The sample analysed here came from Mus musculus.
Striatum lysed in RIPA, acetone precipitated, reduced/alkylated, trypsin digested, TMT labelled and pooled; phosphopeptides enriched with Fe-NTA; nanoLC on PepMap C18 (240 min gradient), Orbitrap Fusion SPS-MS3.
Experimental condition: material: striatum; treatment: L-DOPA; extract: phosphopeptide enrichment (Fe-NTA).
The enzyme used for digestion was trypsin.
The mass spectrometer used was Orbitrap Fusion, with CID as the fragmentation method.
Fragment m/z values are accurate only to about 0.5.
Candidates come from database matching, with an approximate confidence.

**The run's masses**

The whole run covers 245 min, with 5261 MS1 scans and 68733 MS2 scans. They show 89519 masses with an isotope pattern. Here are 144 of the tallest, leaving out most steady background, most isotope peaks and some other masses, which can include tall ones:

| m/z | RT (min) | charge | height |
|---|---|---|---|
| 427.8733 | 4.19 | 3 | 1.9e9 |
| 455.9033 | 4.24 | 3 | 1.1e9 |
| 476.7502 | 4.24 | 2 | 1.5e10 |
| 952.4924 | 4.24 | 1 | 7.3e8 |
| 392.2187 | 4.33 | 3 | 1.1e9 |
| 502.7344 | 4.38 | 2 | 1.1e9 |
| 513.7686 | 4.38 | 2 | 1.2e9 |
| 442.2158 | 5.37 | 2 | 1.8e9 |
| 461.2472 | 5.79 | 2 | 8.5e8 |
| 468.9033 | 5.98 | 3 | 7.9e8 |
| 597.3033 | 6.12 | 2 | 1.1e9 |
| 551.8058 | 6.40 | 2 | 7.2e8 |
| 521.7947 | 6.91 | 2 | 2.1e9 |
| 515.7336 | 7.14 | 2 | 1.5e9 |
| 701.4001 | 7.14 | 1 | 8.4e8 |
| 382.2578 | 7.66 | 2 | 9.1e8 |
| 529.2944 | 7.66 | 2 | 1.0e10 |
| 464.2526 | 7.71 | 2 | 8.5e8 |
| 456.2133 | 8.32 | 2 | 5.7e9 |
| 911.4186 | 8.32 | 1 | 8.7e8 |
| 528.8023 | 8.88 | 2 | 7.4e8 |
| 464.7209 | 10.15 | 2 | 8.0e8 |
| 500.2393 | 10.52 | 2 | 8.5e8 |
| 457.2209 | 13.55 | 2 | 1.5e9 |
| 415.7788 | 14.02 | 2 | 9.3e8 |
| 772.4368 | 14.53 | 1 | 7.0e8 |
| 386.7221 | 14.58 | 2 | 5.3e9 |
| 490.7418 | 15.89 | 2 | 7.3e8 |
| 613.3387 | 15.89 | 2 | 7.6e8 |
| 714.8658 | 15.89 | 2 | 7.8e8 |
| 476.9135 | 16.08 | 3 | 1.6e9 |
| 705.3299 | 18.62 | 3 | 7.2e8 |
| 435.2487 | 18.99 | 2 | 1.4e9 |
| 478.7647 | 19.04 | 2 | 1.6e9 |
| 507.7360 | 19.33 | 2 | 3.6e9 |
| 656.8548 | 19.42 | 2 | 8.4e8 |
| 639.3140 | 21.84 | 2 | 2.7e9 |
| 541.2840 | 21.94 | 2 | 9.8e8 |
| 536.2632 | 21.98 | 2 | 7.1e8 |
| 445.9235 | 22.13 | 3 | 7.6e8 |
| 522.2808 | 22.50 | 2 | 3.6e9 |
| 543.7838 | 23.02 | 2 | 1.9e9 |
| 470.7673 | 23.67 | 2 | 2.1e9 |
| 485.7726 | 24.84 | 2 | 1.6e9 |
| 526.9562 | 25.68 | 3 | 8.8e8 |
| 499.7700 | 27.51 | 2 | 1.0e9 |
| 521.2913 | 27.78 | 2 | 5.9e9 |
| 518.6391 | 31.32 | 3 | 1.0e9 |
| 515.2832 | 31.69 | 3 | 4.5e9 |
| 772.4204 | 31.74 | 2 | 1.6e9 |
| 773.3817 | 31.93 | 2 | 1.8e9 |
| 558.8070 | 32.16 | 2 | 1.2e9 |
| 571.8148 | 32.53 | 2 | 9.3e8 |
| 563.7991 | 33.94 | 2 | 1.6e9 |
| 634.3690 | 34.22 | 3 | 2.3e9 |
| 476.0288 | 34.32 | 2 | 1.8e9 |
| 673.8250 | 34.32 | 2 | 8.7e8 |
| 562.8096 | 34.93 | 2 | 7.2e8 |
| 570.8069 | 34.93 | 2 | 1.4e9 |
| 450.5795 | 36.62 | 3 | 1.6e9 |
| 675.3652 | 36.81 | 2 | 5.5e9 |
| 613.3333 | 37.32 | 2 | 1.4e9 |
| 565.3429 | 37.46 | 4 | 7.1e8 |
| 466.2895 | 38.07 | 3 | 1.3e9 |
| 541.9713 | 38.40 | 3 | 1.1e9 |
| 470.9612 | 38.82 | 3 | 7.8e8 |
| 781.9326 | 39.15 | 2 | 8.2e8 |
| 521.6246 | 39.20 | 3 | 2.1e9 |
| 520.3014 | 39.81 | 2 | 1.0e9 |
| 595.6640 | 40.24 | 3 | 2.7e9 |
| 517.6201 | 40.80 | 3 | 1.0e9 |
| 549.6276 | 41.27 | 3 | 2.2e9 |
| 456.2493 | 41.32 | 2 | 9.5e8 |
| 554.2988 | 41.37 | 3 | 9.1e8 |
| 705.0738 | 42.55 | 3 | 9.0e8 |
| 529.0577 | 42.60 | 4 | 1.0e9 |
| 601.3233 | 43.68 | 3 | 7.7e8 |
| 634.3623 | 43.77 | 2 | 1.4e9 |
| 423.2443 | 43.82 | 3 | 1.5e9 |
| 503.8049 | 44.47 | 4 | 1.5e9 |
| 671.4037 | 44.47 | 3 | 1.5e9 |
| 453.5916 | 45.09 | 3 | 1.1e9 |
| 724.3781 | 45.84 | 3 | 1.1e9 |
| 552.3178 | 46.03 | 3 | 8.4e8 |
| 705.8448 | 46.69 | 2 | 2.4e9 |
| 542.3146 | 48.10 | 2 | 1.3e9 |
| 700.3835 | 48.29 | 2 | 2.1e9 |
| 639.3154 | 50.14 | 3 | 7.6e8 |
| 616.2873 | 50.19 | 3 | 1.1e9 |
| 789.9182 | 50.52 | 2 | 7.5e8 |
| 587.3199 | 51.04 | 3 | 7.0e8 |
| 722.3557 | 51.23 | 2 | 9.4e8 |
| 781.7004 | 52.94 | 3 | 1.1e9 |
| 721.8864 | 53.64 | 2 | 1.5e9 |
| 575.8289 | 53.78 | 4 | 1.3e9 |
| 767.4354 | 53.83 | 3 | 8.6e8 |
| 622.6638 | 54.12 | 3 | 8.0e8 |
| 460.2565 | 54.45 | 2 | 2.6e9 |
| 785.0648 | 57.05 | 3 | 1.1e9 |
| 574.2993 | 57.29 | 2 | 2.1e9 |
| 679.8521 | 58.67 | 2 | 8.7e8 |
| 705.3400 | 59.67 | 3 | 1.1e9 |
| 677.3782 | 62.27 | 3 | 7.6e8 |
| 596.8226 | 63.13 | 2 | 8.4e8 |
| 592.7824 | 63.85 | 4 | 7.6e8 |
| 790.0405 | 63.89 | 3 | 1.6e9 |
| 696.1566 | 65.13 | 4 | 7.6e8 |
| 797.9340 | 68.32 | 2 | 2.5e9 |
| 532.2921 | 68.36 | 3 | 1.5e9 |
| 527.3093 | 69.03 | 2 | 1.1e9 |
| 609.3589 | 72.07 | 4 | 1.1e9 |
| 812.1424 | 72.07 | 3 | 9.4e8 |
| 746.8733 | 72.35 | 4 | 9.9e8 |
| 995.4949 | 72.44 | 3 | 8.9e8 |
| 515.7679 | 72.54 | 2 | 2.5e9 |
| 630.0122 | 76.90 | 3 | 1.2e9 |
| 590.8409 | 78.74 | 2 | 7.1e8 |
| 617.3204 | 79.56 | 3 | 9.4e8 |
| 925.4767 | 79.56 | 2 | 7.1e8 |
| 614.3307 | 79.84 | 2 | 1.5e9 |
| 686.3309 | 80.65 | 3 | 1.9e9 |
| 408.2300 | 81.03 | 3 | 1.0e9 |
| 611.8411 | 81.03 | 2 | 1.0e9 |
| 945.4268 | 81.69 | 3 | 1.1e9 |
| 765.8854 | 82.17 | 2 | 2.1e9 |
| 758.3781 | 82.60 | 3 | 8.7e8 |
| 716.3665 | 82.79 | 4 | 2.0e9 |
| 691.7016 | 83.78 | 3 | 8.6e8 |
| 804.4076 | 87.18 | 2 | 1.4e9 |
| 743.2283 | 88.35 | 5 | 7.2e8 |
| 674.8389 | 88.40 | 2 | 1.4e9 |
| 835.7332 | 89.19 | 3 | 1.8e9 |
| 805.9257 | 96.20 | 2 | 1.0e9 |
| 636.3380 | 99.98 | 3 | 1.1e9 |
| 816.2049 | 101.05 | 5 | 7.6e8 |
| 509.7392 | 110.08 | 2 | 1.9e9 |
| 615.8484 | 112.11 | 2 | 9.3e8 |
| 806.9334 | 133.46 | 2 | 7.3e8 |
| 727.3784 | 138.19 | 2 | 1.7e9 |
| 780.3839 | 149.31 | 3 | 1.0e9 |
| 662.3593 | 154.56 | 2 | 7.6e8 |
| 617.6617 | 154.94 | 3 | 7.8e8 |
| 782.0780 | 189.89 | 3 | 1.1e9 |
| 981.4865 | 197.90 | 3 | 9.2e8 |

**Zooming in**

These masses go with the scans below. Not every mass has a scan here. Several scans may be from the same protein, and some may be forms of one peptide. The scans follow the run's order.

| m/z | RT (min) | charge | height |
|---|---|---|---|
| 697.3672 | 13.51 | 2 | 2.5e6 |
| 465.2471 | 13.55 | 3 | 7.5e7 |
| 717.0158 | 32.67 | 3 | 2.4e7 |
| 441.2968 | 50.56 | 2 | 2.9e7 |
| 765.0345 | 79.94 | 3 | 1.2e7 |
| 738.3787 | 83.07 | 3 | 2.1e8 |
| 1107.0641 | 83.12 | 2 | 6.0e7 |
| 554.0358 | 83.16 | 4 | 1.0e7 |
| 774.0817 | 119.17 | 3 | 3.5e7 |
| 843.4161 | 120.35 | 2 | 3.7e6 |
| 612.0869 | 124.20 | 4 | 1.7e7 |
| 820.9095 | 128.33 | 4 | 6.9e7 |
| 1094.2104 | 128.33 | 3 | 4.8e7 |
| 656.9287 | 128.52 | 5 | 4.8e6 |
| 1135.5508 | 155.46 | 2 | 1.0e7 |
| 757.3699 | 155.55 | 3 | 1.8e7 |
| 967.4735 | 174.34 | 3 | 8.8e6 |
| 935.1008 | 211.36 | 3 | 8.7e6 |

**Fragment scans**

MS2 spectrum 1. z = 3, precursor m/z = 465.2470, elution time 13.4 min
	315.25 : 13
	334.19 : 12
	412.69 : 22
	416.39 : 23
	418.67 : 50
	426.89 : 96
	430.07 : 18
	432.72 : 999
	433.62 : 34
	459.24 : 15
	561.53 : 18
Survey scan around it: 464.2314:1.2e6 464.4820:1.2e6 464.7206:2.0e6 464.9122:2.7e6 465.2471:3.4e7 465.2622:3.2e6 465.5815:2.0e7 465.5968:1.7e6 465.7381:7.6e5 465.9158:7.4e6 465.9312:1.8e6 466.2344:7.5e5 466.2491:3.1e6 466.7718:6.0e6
Matched peaks:
p-H3PO4+++	432.72
Proposed peptide: (tmt)-RGGELPGS(ph)RR, probability 90%
Protein: PHD finger protein 24 (Phf24, Q80TL4)

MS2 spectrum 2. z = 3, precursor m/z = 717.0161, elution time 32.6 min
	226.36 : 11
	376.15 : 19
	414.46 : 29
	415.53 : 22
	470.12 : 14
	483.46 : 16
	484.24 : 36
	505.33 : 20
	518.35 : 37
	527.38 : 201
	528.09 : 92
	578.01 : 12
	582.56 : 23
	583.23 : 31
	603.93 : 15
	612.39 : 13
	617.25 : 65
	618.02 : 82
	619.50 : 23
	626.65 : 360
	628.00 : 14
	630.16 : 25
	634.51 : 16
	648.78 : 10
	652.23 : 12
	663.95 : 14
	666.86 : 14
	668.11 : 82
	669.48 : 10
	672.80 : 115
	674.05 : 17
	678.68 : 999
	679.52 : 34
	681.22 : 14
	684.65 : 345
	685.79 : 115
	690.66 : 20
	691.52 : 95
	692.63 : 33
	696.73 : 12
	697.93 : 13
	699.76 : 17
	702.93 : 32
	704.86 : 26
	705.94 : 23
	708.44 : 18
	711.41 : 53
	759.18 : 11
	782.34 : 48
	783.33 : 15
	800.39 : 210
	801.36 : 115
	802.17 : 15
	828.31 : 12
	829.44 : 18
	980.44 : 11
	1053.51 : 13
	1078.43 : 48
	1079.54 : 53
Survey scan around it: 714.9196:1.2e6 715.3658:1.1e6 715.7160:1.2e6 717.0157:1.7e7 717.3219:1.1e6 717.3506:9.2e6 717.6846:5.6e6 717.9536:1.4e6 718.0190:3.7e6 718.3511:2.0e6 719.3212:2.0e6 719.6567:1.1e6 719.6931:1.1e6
Matched peaks:
y4	691.52
y7++	527.38
y9++	626.65
b6	630.16
y10-H3PO4++	668.11
b8-H3PO4	800.39
b10-H2O	1078.43
p-H3PO4+++	684.65
y4 iso1	692.63
b8-H3PO4 iso1	801.36
Proposed peptide: (tmt)-GAAGGSST(ph)PTPQHGEEK(tmt), probability 60%; else (tmt)-GAAGGSSTPT(ph)PQHGEEK(tmt), probability 25%; else (tmt)-GAAGGSS(ph)TPTPQHGEEK(tmt), probability 10%
The peaks do not settle the modification site.
Protein: Leucine zipper putative tumor suppressor 3 (Lzts3, A2AHG0)

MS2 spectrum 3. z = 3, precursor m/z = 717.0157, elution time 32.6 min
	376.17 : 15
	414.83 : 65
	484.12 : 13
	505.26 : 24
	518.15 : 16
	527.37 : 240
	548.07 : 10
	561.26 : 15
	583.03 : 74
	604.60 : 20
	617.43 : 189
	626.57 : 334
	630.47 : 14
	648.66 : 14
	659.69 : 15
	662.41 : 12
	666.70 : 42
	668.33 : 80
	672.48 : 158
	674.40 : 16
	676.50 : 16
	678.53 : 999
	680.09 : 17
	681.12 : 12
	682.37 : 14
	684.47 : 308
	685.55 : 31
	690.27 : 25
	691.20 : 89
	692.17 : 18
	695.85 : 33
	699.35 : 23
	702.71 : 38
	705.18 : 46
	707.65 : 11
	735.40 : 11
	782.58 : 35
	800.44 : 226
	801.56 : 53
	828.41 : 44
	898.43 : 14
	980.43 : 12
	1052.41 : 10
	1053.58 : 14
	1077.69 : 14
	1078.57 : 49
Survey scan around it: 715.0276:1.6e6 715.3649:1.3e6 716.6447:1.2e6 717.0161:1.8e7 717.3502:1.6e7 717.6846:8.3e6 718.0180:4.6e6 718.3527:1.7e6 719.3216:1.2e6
Matched peaks:
y2	505.26
y4	691.20
y5	828.41
y5++	414.83
y7++	527.37
y9++	626.57
y10-H3PO4++	668.33
b7-H2O	699.35
b8-H3PO4	800.44
b10-H2O	1078.57
y9-H2O++ or y3-NH3	617.43
p-H3PO4+++	684.47
y4 iso1	692.17
b8-H3PO4 iso1	801.56
Proposed peptide: (tmt)-GAAGGSST(ph)PTPQHGEEK(tmt), probability 45%; else (tmt)-GAAGGSS(ph)TPTPQHGEEK(tmt), probability 35%; else (tmt)-GAAGGS(ph)STPTPQHGEEK(tmt), probability 15%; else (tmt)-GAAGGSSTPT(ph)PQHGEEK(tmt), probability 5%
The peaks do not settle the modification site.
Protein: Leucine zipper putative tumor suppressor 3 (Lzts3, A2AHG0)

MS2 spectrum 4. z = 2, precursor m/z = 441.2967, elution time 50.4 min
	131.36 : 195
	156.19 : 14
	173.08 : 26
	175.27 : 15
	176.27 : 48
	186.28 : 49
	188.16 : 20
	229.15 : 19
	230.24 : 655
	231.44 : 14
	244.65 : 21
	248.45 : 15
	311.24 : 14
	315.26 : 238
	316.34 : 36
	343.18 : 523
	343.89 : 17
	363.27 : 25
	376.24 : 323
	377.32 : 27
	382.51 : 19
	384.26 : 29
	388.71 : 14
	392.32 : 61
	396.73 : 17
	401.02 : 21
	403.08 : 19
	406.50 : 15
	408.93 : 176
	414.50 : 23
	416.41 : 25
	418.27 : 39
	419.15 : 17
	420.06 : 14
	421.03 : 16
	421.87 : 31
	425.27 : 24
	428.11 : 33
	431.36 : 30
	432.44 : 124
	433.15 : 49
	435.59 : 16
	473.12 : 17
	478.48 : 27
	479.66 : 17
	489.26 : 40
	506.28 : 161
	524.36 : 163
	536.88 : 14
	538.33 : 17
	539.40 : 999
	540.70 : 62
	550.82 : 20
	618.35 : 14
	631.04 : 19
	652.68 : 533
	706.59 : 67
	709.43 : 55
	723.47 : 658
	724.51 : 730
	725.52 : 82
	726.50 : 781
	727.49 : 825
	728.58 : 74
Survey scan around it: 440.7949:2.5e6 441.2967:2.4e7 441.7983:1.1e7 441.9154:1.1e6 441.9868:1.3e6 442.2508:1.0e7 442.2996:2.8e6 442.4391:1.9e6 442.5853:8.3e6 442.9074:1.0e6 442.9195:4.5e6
Matched peaks: nothing assigned
Proposed peptide: none found

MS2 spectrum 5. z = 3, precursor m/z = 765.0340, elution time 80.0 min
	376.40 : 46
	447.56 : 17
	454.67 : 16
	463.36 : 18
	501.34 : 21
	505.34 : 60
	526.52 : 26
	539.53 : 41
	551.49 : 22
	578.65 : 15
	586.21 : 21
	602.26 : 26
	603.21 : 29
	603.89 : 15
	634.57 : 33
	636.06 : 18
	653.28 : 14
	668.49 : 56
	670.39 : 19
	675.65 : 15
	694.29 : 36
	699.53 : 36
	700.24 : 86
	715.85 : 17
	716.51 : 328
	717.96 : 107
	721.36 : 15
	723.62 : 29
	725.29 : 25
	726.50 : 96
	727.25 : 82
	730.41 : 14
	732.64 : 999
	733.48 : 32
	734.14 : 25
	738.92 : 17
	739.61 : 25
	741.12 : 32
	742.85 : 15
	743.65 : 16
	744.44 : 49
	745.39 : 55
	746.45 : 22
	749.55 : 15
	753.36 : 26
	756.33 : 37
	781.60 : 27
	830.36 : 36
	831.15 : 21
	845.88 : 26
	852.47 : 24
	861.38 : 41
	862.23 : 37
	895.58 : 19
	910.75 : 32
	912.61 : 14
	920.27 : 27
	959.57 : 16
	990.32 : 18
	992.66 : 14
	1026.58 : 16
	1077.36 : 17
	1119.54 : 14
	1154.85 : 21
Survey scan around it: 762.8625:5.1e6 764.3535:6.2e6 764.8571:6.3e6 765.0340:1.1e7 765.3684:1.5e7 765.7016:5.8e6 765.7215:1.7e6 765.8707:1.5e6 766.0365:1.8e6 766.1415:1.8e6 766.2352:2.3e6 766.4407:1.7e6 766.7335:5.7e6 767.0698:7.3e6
Matched peaks:
y1	376.40
y2	505.34
y3	634.57
b4	723.62
b5	852.47
b10++	716.51
y4-H2O	744.44
b3-H3PO4	526.52
b8-H3PO4++	539.53
b12-H3PO4++	781.60
b13-H3PO4++	845.88
b14-H3PO4++	910.75
p-H3PO4+++	732.64
Proposed peptide: (tmt)-RGT(ph)VEGS(ph)VQEVQEEK(tmt), probability 99%
Protein: PHD finger protein 24 (Phf24, Q80TL4)

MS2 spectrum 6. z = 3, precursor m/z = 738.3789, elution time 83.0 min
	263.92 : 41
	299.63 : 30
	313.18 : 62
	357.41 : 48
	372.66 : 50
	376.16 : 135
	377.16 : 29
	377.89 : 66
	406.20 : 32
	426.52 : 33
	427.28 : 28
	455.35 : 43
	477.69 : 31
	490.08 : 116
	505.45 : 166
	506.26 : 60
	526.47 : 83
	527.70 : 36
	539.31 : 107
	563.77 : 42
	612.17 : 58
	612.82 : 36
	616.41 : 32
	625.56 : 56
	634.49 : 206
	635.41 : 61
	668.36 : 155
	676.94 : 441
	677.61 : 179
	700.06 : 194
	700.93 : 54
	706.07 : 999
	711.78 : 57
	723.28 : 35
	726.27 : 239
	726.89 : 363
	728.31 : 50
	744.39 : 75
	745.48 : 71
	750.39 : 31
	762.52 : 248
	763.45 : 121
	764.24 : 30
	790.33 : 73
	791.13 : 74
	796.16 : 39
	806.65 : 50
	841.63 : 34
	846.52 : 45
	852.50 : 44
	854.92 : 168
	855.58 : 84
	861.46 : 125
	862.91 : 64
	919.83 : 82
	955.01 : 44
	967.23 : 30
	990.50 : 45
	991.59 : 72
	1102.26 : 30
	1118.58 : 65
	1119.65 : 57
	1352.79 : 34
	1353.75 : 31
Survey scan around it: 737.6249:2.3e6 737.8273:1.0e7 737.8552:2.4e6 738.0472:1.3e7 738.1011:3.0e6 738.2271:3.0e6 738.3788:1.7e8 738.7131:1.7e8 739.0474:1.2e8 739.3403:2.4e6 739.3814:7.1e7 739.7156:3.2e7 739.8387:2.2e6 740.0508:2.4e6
Relative to scan 5, the neutral mass is about 79.97 Da lighter. Shared peaks include that scan's b5, y2 and y3. Shifted by that mass, divided by the ion's charge: that scan's b10++ to 676.94.
Matched peaks:
y2	505.45
y3	634.49
y4	762.52
y5	861.46
y7	1118.58
b5	852.50
b6++	455.35
b10	1352.79
b10++	676.94
b11++	726.27
b13++	854.92
b14++	919.83
y3-H2O	616.41
y4-H2O	744.39
b3-H3PO4	526.47
b3-H3PO4++	263.92
b4-H3PO4	625.56
b5-H3PO4++	377.89
b7-H2O++	490.08
b8-H2O++	539.31
b11-H3PO4++	677.61
y1 or b9-H3PO4+++	376.16
p-H3PO4+++	706.07
y2 iso1	506.26
y3 iso1	635.41
y4 iso1	763.45
y7 iso1	1119.65
Proposed peptide: (tmt)-RGT(ph)VEGSVQEVQEEK(tmt), probability 99%
Protein: PHD finger protein 24 (Phf24, Q80TL4)

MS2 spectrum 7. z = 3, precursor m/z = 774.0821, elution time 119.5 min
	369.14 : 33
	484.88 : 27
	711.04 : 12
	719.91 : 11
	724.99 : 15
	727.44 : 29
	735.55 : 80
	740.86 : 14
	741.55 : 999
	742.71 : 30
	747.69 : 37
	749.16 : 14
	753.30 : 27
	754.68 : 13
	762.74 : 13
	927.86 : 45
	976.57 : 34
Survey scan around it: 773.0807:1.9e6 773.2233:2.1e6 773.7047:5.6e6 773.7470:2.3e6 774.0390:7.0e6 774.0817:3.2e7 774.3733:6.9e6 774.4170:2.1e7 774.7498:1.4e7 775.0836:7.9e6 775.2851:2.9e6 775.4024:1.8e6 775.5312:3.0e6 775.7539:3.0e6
Matched peaks:
y3	369.14
y6++	484.88
y10++	727.44
b13-H3PO4++	927.86
p-H3PO4+++	741.55
Proposed peptide: (tmt)-LNATAS(ph)LEQDK(tmt)IEPPR, probability 40%; else (tmt)-LNAT(ph)ASLEQDK(tmt)IEPPR, probability 20%
The peaks do not settle the modification site.
Protein: Wolframin (Wfs1, P56695), if the peptide is right

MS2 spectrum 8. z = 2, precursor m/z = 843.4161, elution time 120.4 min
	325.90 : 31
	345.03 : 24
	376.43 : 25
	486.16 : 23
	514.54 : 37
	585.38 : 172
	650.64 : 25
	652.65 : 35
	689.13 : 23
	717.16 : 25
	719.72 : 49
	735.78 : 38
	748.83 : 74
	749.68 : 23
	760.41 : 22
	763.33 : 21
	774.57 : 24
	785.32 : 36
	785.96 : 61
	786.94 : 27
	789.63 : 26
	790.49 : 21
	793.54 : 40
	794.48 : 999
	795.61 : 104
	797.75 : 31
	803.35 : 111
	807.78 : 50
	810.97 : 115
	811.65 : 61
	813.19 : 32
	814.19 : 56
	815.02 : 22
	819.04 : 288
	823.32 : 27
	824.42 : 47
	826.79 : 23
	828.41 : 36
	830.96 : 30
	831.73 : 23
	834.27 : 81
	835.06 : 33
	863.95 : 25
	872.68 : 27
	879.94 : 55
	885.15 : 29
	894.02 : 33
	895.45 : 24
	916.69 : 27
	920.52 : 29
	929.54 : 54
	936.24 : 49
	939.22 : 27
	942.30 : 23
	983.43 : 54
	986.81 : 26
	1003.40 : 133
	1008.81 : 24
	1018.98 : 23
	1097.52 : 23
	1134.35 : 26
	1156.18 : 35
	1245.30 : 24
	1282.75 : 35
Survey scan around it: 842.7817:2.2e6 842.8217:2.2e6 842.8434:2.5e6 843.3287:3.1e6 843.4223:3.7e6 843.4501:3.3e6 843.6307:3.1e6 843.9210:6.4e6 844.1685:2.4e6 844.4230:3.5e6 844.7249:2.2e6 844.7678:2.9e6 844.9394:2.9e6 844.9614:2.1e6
Matched peaks:
y5	585.38
b5	774.57
y7-NH3	895.45
b7-H3PO4	1003.40
p-H3PO4++	794.48
p-H2O++	834.27
Proposed peptide: (tmt)-LGNPYC(cam)S(ph)PTLVR, probability 85%
Protein: SH2 domain-containing protein 5 (Sh2d5, Q8JZW5)

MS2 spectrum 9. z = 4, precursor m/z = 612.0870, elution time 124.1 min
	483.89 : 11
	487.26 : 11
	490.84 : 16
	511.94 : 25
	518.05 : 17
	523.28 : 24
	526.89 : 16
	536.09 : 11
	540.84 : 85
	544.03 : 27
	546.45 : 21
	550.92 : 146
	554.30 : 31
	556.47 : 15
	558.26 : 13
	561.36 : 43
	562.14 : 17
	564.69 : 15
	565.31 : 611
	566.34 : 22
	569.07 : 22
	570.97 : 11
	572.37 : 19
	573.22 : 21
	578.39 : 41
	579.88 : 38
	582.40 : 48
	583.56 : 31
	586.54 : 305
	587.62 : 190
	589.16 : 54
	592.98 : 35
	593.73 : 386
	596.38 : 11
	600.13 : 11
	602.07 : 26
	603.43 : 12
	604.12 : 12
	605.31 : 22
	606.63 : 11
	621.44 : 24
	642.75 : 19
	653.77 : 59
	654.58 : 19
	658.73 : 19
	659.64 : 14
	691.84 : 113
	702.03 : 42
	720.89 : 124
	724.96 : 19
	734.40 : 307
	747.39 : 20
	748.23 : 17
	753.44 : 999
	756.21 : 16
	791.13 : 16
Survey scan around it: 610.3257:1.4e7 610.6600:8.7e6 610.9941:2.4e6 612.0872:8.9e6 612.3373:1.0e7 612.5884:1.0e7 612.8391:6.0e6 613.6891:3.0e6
Matched peaks:
b15+++	734.40
b16+++	753.44
b3-H2O	582.40
Proposed peptide: (tmt)-TLRPLSHAK(tmt)S(ph)EAELQGLG, probability 40%; else (tmt)-TLRPLS(ph)HAK(tmt)SEAELQGLG, probability 30%; else (tmt)-T(ph)LRPLSHAK(tmt)SEAELQGLG, probability 20%
The peaks do not settle the modification site.
Protein: SH2 domain-containing protein 5 (Sh2d5, Q8JZW5)

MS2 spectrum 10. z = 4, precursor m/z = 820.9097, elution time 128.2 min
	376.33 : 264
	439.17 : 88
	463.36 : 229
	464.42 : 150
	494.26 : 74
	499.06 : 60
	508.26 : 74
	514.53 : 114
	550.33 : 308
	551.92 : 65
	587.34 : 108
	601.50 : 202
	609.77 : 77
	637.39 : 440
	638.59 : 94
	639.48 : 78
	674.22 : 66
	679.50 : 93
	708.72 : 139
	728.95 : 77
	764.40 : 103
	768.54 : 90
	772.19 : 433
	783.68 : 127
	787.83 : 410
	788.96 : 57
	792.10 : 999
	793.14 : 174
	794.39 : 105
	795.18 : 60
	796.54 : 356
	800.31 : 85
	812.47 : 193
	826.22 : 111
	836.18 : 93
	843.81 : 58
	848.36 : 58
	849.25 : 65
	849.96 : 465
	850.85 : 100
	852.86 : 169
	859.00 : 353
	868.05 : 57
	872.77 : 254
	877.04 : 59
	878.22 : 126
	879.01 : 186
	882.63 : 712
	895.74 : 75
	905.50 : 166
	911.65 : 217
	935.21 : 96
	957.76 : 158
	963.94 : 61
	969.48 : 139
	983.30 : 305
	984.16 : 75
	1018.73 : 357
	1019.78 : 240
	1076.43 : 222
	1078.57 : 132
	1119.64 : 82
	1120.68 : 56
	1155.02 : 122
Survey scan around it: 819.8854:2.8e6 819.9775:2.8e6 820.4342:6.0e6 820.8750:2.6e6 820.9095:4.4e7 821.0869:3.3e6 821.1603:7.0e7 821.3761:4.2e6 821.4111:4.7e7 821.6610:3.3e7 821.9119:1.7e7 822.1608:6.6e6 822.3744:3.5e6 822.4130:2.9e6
Matched peaks:
y1	376.33
y2	463.36
y3	550.33
y4	637.39
y18+++	674.22
b15++	878.22
b17++	983.30
b18++	1018.73
b19++	1076.43
b20++	1119.64
y11-H3PO4++	609.77
p-H3PO4++++	796.54
Proposed peptide: (tmt)-LTEAPSC(cam)SVSISHVGPIADSS(ph)PAASSSK(tmt), probability 85%; else (tmt)-LTEAPSC(cam)SVSISHVGPIADS(ph)SPAASSSK(tmt), probability 10%
The peaks do not settle the modification site.
Protein: PHD finger protein 24 (Phf24, Q80TL4)

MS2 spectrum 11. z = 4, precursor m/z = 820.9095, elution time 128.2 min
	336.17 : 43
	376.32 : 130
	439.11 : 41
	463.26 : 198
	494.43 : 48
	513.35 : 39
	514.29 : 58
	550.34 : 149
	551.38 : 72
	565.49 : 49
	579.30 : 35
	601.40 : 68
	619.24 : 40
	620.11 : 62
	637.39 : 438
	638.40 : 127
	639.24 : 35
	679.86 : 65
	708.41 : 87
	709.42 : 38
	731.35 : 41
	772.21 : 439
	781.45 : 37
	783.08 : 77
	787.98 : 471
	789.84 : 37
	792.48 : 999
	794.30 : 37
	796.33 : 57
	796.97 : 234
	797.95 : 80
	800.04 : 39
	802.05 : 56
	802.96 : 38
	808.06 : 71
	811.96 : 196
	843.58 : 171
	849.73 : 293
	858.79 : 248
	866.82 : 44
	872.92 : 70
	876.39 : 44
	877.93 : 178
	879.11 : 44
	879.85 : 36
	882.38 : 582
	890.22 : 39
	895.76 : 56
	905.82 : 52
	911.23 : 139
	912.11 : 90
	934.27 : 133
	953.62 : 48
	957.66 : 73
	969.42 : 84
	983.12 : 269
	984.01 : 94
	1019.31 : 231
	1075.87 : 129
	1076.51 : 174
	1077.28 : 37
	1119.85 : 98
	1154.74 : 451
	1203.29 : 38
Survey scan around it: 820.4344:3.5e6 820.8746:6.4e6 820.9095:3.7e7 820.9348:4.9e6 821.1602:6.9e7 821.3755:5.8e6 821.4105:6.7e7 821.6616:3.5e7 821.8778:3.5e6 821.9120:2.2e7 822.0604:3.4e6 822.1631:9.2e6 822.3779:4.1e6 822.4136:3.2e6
The same precursor as scan 10 and at about the same time. Recurring here: scan 10's b15++, b17++, b19++, b20++, y1, y2, y3 and y4.
Matched peaks:
y1	376.32
y2	463.26
y3	550.34
y4	637.39
y5	708.41
y14++	792.48
b13++	800.04
b14++	849.73
b15++	877.93
b17++	983.12
b19++	1076.51
b20++	1119.85
y3 iso1	551.38
y4 iso1	638.40
y5 iso1	709.42
Proposed peptide: (tmt)-LTEAPSC(cam)SVSISHVGPIADSS(ph)PAASSSK(tmt), probability 85%; else (tmt)-LTEAPSC(cam)SVSISHVGPIADS(ph)SPAASSSK(tmt), probability 15%
The peaks do not settle the modification site.
Protein: PHD finger protein 24 (Phf24, Q80TL4)

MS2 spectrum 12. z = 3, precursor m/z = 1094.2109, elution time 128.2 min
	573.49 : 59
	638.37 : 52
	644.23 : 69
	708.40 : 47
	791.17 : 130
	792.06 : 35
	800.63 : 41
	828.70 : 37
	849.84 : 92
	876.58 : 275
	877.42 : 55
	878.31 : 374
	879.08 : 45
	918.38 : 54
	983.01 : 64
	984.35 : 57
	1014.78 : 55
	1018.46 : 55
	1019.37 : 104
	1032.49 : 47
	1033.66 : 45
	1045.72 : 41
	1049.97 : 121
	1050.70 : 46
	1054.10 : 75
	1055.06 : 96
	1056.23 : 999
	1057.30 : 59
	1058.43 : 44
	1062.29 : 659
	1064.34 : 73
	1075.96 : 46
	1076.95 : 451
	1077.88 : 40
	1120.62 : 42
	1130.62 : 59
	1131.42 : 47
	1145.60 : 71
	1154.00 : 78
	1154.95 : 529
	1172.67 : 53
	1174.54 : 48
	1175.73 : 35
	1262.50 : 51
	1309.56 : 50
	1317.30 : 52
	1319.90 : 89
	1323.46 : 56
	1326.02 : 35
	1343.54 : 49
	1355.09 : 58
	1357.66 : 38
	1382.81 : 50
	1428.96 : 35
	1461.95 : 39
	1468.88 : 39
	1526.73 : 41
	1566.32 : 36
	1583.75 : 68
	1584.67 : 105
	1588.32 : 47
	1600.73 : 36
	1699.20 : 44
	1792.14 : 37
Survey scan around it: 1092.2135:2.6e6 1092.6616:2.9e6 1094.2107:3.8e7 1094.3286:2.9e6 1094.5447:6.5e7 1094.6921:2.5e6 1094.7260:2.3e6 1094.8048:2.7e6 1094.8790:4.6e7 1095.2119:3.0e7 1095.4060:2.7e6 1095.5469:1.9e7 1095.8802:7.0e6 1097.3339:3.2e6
The same neutral mass as scan 11, in a different charge state and at about the same time. Shared peaks include scan 11's b14++, b15++, b17++ and y5.
Matched peaks:
y5	708.40
y7	876.58
y9	1130.62
y13	1526.73
y14	1583.75
y19++	1054.10
b3	573.49
b6	828.70
b9	1174.54
b12	1461.95
b14++	849.84
b15++	878.31
b17++	983.01
y9-H3PO4	1032.49
y13-H3PO4	1428.96
b13-H2O++	791.17
b25-H3PO4++	1317.30
y7 iso1	877.42
y9 iso1	1131.42
b9 iso1	1175.73
Proposed peptide: (tmt)-LTEAPSC(cam)SVSISHVGPIADSS(ph)PAASSSK(tmt), probability 85%; else (tmt)-LTEAPSC(cam)SVSISHVGPIADS(ph)SPAASSSK(tmt), probability 15%
The peaks do not settle the modification site.
Protein: PHD finger protein 24 (Phf24, Q80TL4)

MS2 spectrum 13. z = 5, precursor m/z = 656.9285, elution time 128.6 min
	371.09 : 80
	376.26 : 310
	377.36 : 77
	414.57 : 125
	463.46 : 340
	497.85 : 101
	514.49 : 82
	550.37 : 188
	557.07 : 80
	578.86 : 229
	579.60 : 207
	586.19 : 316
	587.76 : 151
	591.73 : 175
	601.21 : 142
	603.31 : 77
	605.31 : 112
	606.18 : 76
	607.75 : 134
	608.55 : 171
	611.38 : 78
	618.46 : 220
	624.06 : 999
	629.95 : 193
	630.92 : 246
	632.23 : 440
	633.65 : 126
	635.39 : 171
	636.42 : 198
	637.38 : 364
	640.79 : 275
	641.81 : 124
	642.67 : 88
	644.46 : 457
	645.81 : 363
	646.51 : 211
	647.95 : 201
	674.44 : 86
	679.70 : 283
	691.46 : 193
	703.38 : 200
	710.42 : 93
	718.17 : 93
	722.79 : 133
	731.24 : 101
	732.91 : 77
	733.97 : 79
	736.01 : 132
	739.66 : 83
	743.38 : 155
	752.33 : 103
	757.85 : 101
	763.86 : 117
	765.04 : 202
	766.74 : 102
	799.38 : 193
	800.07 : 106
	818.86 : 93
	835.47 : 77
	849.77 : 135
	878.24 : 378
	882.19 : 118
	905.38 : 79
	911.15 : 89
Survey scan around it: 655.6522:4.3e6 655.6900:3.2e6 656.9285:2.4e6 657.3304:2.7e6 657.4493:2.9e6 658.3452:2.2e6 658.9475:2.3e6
Same neutral mass as scan 11, in a different charge state and at about the same time. Recurring here: that scan's b13++, b15++, y1, y2 and y3.
Matched peaks:
y1	376.26
y2	463.46
y3	550.37
b4	644.46
b13++	800.07
b15++	878.24
y1 iso1	377.36
Proposed peptide: (tmt)-LTEAPSC(cam)SVSISHVGPIADSS(ph)PAASSSK(tmt), probability 75%; else (tmt)-LTEAPSC(cam)SVSISHVGPIADS(ph)SPAASSSK(tmt), probability 20%
The peaks do not settle the modification site.
Protein: PHD finger protein 24 (Phf24, Q80TL4)

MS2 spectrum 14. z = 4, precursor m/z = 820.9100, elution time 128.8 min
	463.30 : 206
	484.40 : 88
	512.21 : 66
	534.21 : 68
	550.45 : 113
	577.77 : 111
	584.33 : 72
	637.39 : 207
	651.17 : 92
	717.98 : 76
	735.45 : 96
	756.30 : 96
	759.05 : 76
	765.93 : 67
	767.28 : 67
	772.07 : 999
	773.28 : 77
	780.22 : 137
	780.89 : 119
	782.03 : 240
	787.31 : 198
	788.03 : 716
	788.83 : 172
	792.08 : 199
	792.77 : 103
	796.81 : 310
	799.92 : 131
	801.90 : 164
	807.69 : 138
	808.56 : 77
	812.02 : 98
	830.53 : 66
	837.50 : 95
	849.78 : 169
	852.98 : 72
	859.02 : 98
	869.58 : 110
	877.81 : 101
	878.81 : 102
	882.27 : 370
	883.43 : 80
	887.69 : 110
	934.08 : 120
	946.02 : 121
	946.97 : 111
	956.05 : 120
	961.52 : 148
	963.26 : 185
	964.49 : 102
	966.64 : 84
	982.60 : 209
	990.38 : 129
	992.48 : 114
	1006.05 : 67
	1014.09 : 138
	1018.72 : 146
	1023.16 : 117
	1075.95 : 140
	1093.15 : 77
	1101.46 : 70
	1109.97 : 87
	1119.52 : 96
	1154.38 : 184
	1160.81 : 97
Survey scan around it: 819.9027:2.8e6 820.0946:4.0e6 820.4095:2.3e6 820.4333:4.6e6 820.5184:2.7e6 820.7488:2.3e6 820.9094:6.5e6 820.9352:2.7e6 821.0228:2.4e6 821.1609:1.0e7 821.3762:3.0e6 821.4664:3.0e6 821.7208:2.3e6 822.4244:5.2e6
The same precursor as scan 10. The peaks in common include that scan's b18++, b20++, y2, y3 and y4.
Matched peaks:
y2	463.30
y3	550.45
y4	637.39
b13++	799.92
b14++	849.78
b18++	1018.72
b20++	1119.52
b21-H3PO4++	1154.38
p-H3PO4++++	796.81
Proposed peptide: (tmt)-LTEAPSC(cam)SVSISHVGPIADSS(ph)PAASSSK(tmt), probability 65%; else (tmt)-LTEAPSC(cam)SVSISHVGPIADS(ph)SPAASSSK(tmt), probability 10%; else (tmt)-LTEAPSC(cam)SVSISHVGPIADSSPAAS(ph)SSK(tmt), probability 10%
The peaks do not settle the modification site.
Protein: PHD finger protein 24 (Phf24, Q80TL4)

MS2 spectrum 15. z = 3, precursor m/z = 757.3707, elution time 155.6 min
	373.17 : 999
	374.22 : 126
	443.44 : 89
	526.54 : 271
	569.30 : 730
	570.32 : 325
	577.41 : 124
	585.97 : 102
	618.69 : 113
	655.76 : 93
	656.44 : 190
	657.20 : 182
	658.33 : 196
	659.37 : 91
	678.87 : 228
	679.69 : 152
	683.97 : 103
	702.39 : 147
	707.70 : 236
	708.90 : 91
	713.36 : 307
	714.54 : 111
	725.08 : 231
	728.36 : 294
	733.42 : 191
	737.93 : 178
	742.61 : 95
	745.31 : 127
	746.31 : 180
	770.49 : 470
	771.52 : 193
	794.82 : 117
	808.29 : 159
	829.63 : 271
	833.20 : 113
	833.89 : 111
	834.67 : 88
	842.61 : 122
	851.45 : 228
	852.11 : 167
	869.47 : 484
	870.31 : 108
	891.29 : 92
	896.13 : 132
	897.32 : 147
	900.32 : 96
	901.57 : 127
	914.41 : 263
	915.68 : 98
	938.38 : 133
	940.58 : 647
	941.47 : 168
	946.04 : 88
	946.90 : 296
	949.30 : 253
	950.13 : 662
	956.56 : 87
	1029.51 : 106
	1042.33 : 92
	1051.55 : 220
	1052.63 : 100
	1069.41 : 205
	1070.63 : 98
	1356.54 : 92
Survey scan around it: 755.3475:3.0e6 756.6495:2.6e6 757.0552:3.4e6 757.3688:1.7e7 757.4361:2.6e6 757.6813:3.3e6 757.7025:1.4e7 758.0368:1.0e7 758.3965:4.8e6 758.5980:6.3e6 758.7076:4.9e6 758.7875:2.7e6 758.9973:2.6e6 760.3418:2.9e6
Matched peaks:
y3	373.17
y5	569.30
y6	656.44
y7	713.36
y10	914.41
b5	869.47
b7	1069.41
b10	1356.54
b10++	678.87
b14++	808.29
b6-H2O	938.38
b17-H2O++	940.58
y8 or b13-H2O++	770.49
b17++ or b18-H3PO4++	949.30
p-H3PO4+++	725.08
y3 iso1	374.22
y5 iso1	570.32
y7 iso1	714.54
b5 iso1	870.31
Proposed peptide: (tmt)-S(ph)MEVLSITDAGSGGSPVPTR, probability 85%; else (tmt)-SMEVLS(ph)ITDAGSGGSPVPTR, probability 10%
The peaks do not settle the modification site.
Protein: Serine/threonine-protein kinase BRSK1 (Brsk1, Q5RJI5)

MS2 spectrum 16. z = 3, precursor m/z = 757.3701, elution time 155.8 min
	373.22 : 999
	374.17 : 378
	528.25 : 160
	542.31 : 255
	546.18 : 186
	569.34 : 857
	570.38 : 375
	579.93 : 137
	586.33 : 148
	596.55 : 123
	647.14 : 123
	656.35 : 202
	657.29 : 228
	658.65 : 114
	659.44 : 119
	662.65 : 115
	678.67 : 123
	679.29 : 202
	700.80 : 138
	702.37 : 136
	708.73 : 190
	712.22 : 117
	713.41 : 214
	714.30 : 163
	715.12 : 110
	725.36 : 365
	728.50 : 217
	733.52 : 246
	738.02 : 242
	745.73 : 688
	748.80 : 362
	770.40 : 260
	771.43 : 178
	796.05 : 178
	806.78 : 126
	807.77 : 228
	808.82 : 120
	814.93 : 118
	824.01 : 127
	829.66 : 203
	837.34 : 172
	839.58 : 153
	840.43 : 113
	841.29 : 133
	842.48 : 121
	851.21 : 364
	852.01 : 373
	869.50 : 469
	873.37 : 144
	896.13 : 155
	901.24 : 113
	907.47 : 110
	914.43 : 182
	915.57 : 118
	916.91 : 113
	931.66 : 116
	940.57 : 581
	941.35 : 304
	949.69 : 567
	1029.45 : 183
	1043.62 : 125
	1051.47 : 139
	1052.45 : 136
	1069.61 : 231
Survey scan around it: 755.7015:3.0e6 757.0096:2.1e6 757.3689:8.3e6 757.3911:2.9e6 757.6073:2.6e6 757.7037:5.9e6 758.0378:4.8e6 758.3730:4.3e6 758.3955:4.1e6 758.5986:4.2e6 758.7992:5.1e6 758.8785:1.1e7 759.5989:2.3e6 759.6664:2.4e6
Same precursor as scan 15 and at about the same time. The peaks in common include that scan's b5, b7, y3, y5, y6, y7 and y10.
Matched peaks:
y3	373.22
y5	569.34
y6	656.35
y7	713.41
y8	770.40
y10	914.43
b2	528.25
b3	657.29
b5	869.50
b7	1069.61
b17++	949.69
b7-H2O	1051.47
b17-H2O++	940.57
y17++ or b14++	807.77
b15++ or b16-H3PO4++	851.21
y5 iso1	570.38
y10 iso1	915.57
Proposed peptide: (tmt)-S(ph)MEVLSITDAGSGGSPVPTR, probability 85%; else (tmt)-SMEVLS(ph)ITDAGSGGSPVPTR, probability 10%
The peaks do not settle the modification site.
Protein: Serine/threonine-protein kinase BRSK1 (Brsk1, Q5RJI5)

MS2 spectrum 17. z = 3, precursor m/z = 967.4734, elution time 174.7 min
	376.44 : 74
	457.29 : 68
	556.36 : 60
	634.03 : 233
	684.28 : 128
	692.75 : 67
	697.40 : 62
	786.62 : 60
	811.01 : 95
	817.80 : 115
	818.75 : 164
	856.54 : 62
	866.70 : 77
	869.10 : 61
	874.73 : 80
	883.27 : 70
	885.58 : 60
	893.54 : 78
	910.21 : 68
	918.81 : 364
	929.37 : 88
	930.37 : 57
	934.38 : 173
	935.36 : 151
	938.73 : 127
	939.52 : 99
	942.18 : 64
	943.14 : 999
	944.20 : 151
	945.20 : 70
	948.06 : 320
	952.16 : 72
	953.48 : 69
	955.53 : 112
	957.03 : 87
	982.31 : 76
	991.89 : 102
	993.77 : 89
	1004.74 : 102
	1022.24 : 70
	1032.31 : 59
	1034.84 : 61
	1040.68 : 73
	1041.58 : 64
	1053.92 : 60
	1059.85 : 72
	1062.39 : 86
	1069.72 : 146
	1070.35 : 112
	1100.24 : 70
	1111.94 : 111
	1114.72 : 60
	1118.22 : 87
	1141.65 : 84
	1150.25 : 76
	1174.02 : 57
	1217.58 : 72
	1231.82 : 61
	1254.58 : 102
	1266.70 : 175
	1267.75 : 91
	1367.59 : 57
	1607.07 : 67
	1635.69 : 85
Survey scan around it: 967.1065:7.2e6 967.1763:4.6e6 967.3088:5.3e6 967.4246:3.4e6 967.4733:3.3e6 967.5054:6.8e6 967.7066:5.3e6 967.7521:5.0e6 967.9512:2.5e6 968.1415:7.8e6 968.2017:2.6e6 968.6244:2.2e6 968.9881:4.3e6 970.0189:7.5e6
Matched peaks:
y1	376.44
y6	953.48
y7	1040.68
y9	1266.70
y9++	634.03
y10	1367.59
y10++	684.28
y14++	893.54
b13++	817.80
b14++	866.70
y18-H3PO4++	1059.85
y9 iso1	1267.75
Proposed peptide: (tmt)-MQVPTAEEMSSLTPESS(ph)PELAK(tmt), probability 85%
Protein: Serine/threonine-protein kinase BRSK1 (Brsk1, Q5RJI5)

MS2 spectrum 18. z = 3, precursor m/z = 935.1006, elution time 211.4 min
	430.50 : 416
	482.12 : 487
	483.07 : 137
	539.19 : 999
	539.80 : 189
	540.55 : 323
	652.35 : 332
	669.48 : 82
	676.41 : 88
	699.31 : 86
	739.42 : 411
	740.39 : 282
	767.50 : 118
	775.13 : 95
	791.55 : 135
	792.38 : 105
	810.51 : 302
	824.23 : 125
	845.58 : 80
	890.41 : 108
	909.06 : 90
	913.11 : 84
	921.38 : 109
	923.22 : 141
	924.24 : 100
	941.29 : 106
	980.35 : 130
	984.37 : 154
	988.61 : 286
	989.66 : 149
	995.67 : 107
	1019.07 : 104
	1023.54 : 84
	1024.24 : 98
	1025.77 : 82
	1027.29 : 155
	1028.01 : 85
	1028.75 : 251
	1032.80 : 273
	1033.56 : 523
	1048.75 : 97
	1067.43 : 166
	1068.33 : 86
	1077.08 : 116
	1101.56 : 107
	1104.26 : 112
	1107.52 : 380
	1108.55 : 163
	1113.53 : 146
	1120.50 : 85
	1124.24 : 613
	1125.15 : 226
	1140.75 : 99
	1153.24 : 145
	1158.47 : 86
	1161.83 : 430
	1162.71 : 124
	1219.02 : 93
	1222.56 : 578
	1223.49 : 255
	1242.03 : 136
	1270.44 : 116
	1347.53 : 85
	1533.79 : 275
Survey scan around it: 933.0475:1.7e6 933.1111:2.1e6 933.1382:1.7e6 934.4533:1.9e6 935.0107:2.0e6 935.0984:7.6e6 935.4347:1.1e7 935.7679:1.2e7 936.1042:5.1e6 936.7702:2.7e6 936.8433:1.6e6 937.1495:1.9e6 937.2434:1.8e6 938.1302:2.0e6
Matched peaks:
y3	482.12
y4	539.19
y5	652.35
y6	739.42
y7	810.51
y8	941.29
y9	1028.75
y11	1270.44
y14++	791.55
b2	430.50
b8	1107.52
b9	1222.56
b12	1533.79
b13++	824.23
b20++	1161.83
b21++	1242.03
b13-H3PO4++	775.13
b16-H2O++	988.61
b17-H3PO4++	984.37
b17-H2O++	1024.24
b19-H2O++	1124.24
b4-H2O or y12-H2O++	676.41
b6-H3PO4 or b12++	767.50
y3 iso1	483.07
b8 iso1	1108.55
b9 iso1	1223.49
Proposed peptide: (tmt)-SLPS(ph)NGELDPDVLESMASLGC(cam)FR, probability 65%; else (tmt)-S(ph)LPSNGELDPDVLESMASLGC(cam)FR, probability 30%
The peaks do not settle the modification site.
Protein: Serine/threonine-protein kinase BRSK1 (Brsk1, Q5RJI5)

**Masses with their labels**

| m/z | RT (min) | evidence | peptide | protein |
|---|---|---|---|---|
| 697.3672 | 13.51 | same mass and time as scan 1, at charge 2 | (tmt)-RGGELPGS(ph)RR | Phf24 |
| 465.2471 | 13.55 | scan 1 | (tmt)-RGGELPGS(ph)RR | Phf24 |
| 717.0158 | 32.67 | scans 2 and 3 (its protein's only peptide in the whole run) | (tmt)-GAAGGSST(ph)PTPQHGEEK(tmt) (site uncertain) | Lzts3 (rests on one peptide) |
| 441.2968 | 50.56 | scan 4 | unassigned | - |
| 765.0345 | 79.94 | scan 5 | (tmt)-RGT(ph)VEGS(ph)VQEVQEEK(tmt) | Phf24 |
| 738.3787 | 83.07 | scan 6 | (tmt)-RGT(ph)VEGSVQEVQEEK(tmt) | Phf24 |
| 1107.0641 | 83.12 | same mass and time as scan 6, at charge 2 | (tmt)-RGT(ph)VEGSVQEVQEEK(tmt) | Phf24 |
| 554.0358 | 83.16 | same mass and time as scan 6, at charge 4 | (tmt)-RGT(ph)VEGSVQEVQEEK(tmt) | Phf24 |
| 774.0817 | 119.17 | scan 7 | (tmt)-LNATAS(ph)LEQDK(tmt)IEPPR (only a guess) | Wfs1, if the peptide is right |
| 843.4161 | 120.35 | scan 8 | (tmt)-LGNPYC(cam)S(ph)PTLVR | Sh2d5 |
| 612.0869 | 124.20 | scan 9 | (tmt)-TLRPLSHAK(tmt)S(ph)EAELQGLG (site uncertain) | Sh2d5 |
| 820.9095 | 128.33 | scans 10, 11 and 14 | (tmt)-LTEAPSC(cam)SVSISHVGPIADSS(ph)PAASSSK(tmt) (site uncertain) | Phf24 |
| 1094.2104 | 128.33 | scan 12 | (tmt)-LTEAPSC(cam)SVSISHVGPIADSS(ph)PAASSSK(tmt) (site uncertain) | Phf24 |
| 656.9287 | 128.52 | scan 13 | (tmt)-LTEAPSC(cam)SVSISHVGPIADSS(ph)PAASSSK(tmt) (site uncertain) | Phf24 |
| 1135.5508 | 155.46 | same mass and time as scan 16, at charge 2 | (tmt)-S(ph)MEVLSITDAGSGGSPVPTR (site uncertain) | Brsk1 |
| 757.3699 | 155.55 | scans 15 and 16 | (tmt)-S(ph)MEVLSITDAGSGGSPVPTR (site uncertain) | Brsk1 |
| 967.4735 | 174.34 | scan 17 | (tmt)-MQVPTAEEMSSLTPESS(ph)PELAK(tmt) | Brsk1 |
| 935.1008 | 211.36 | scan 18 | (tmt)-SLPS(ph)NGELDPDVLESMASLGC(cam)FR (site uncertain) | Brsk1 |

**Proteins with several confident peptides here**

- Scans 1, 5, 6, 10, 11, 12, 13 and 14: 3 peptides of PHD finger protein 24 (Phf24, Q80TL4). These scans cover residues 36-59 and 328-355 of its 400 residues.
- Scans 8 and 9: 2 peptides of SH2 domain-containing protein 5 (Sh2d5, Q8JZW5). These scans cover residues 231-242 and 412-429 of its 429 residues.
- Scans 15, 16, 17 and 18: 3 peptides of Serine/threonine-protein kinase BRSK1 (Brsk1, Q5RJI5). These scans cover residues 308-330, 399-418 and 571-592 of its 778 residues.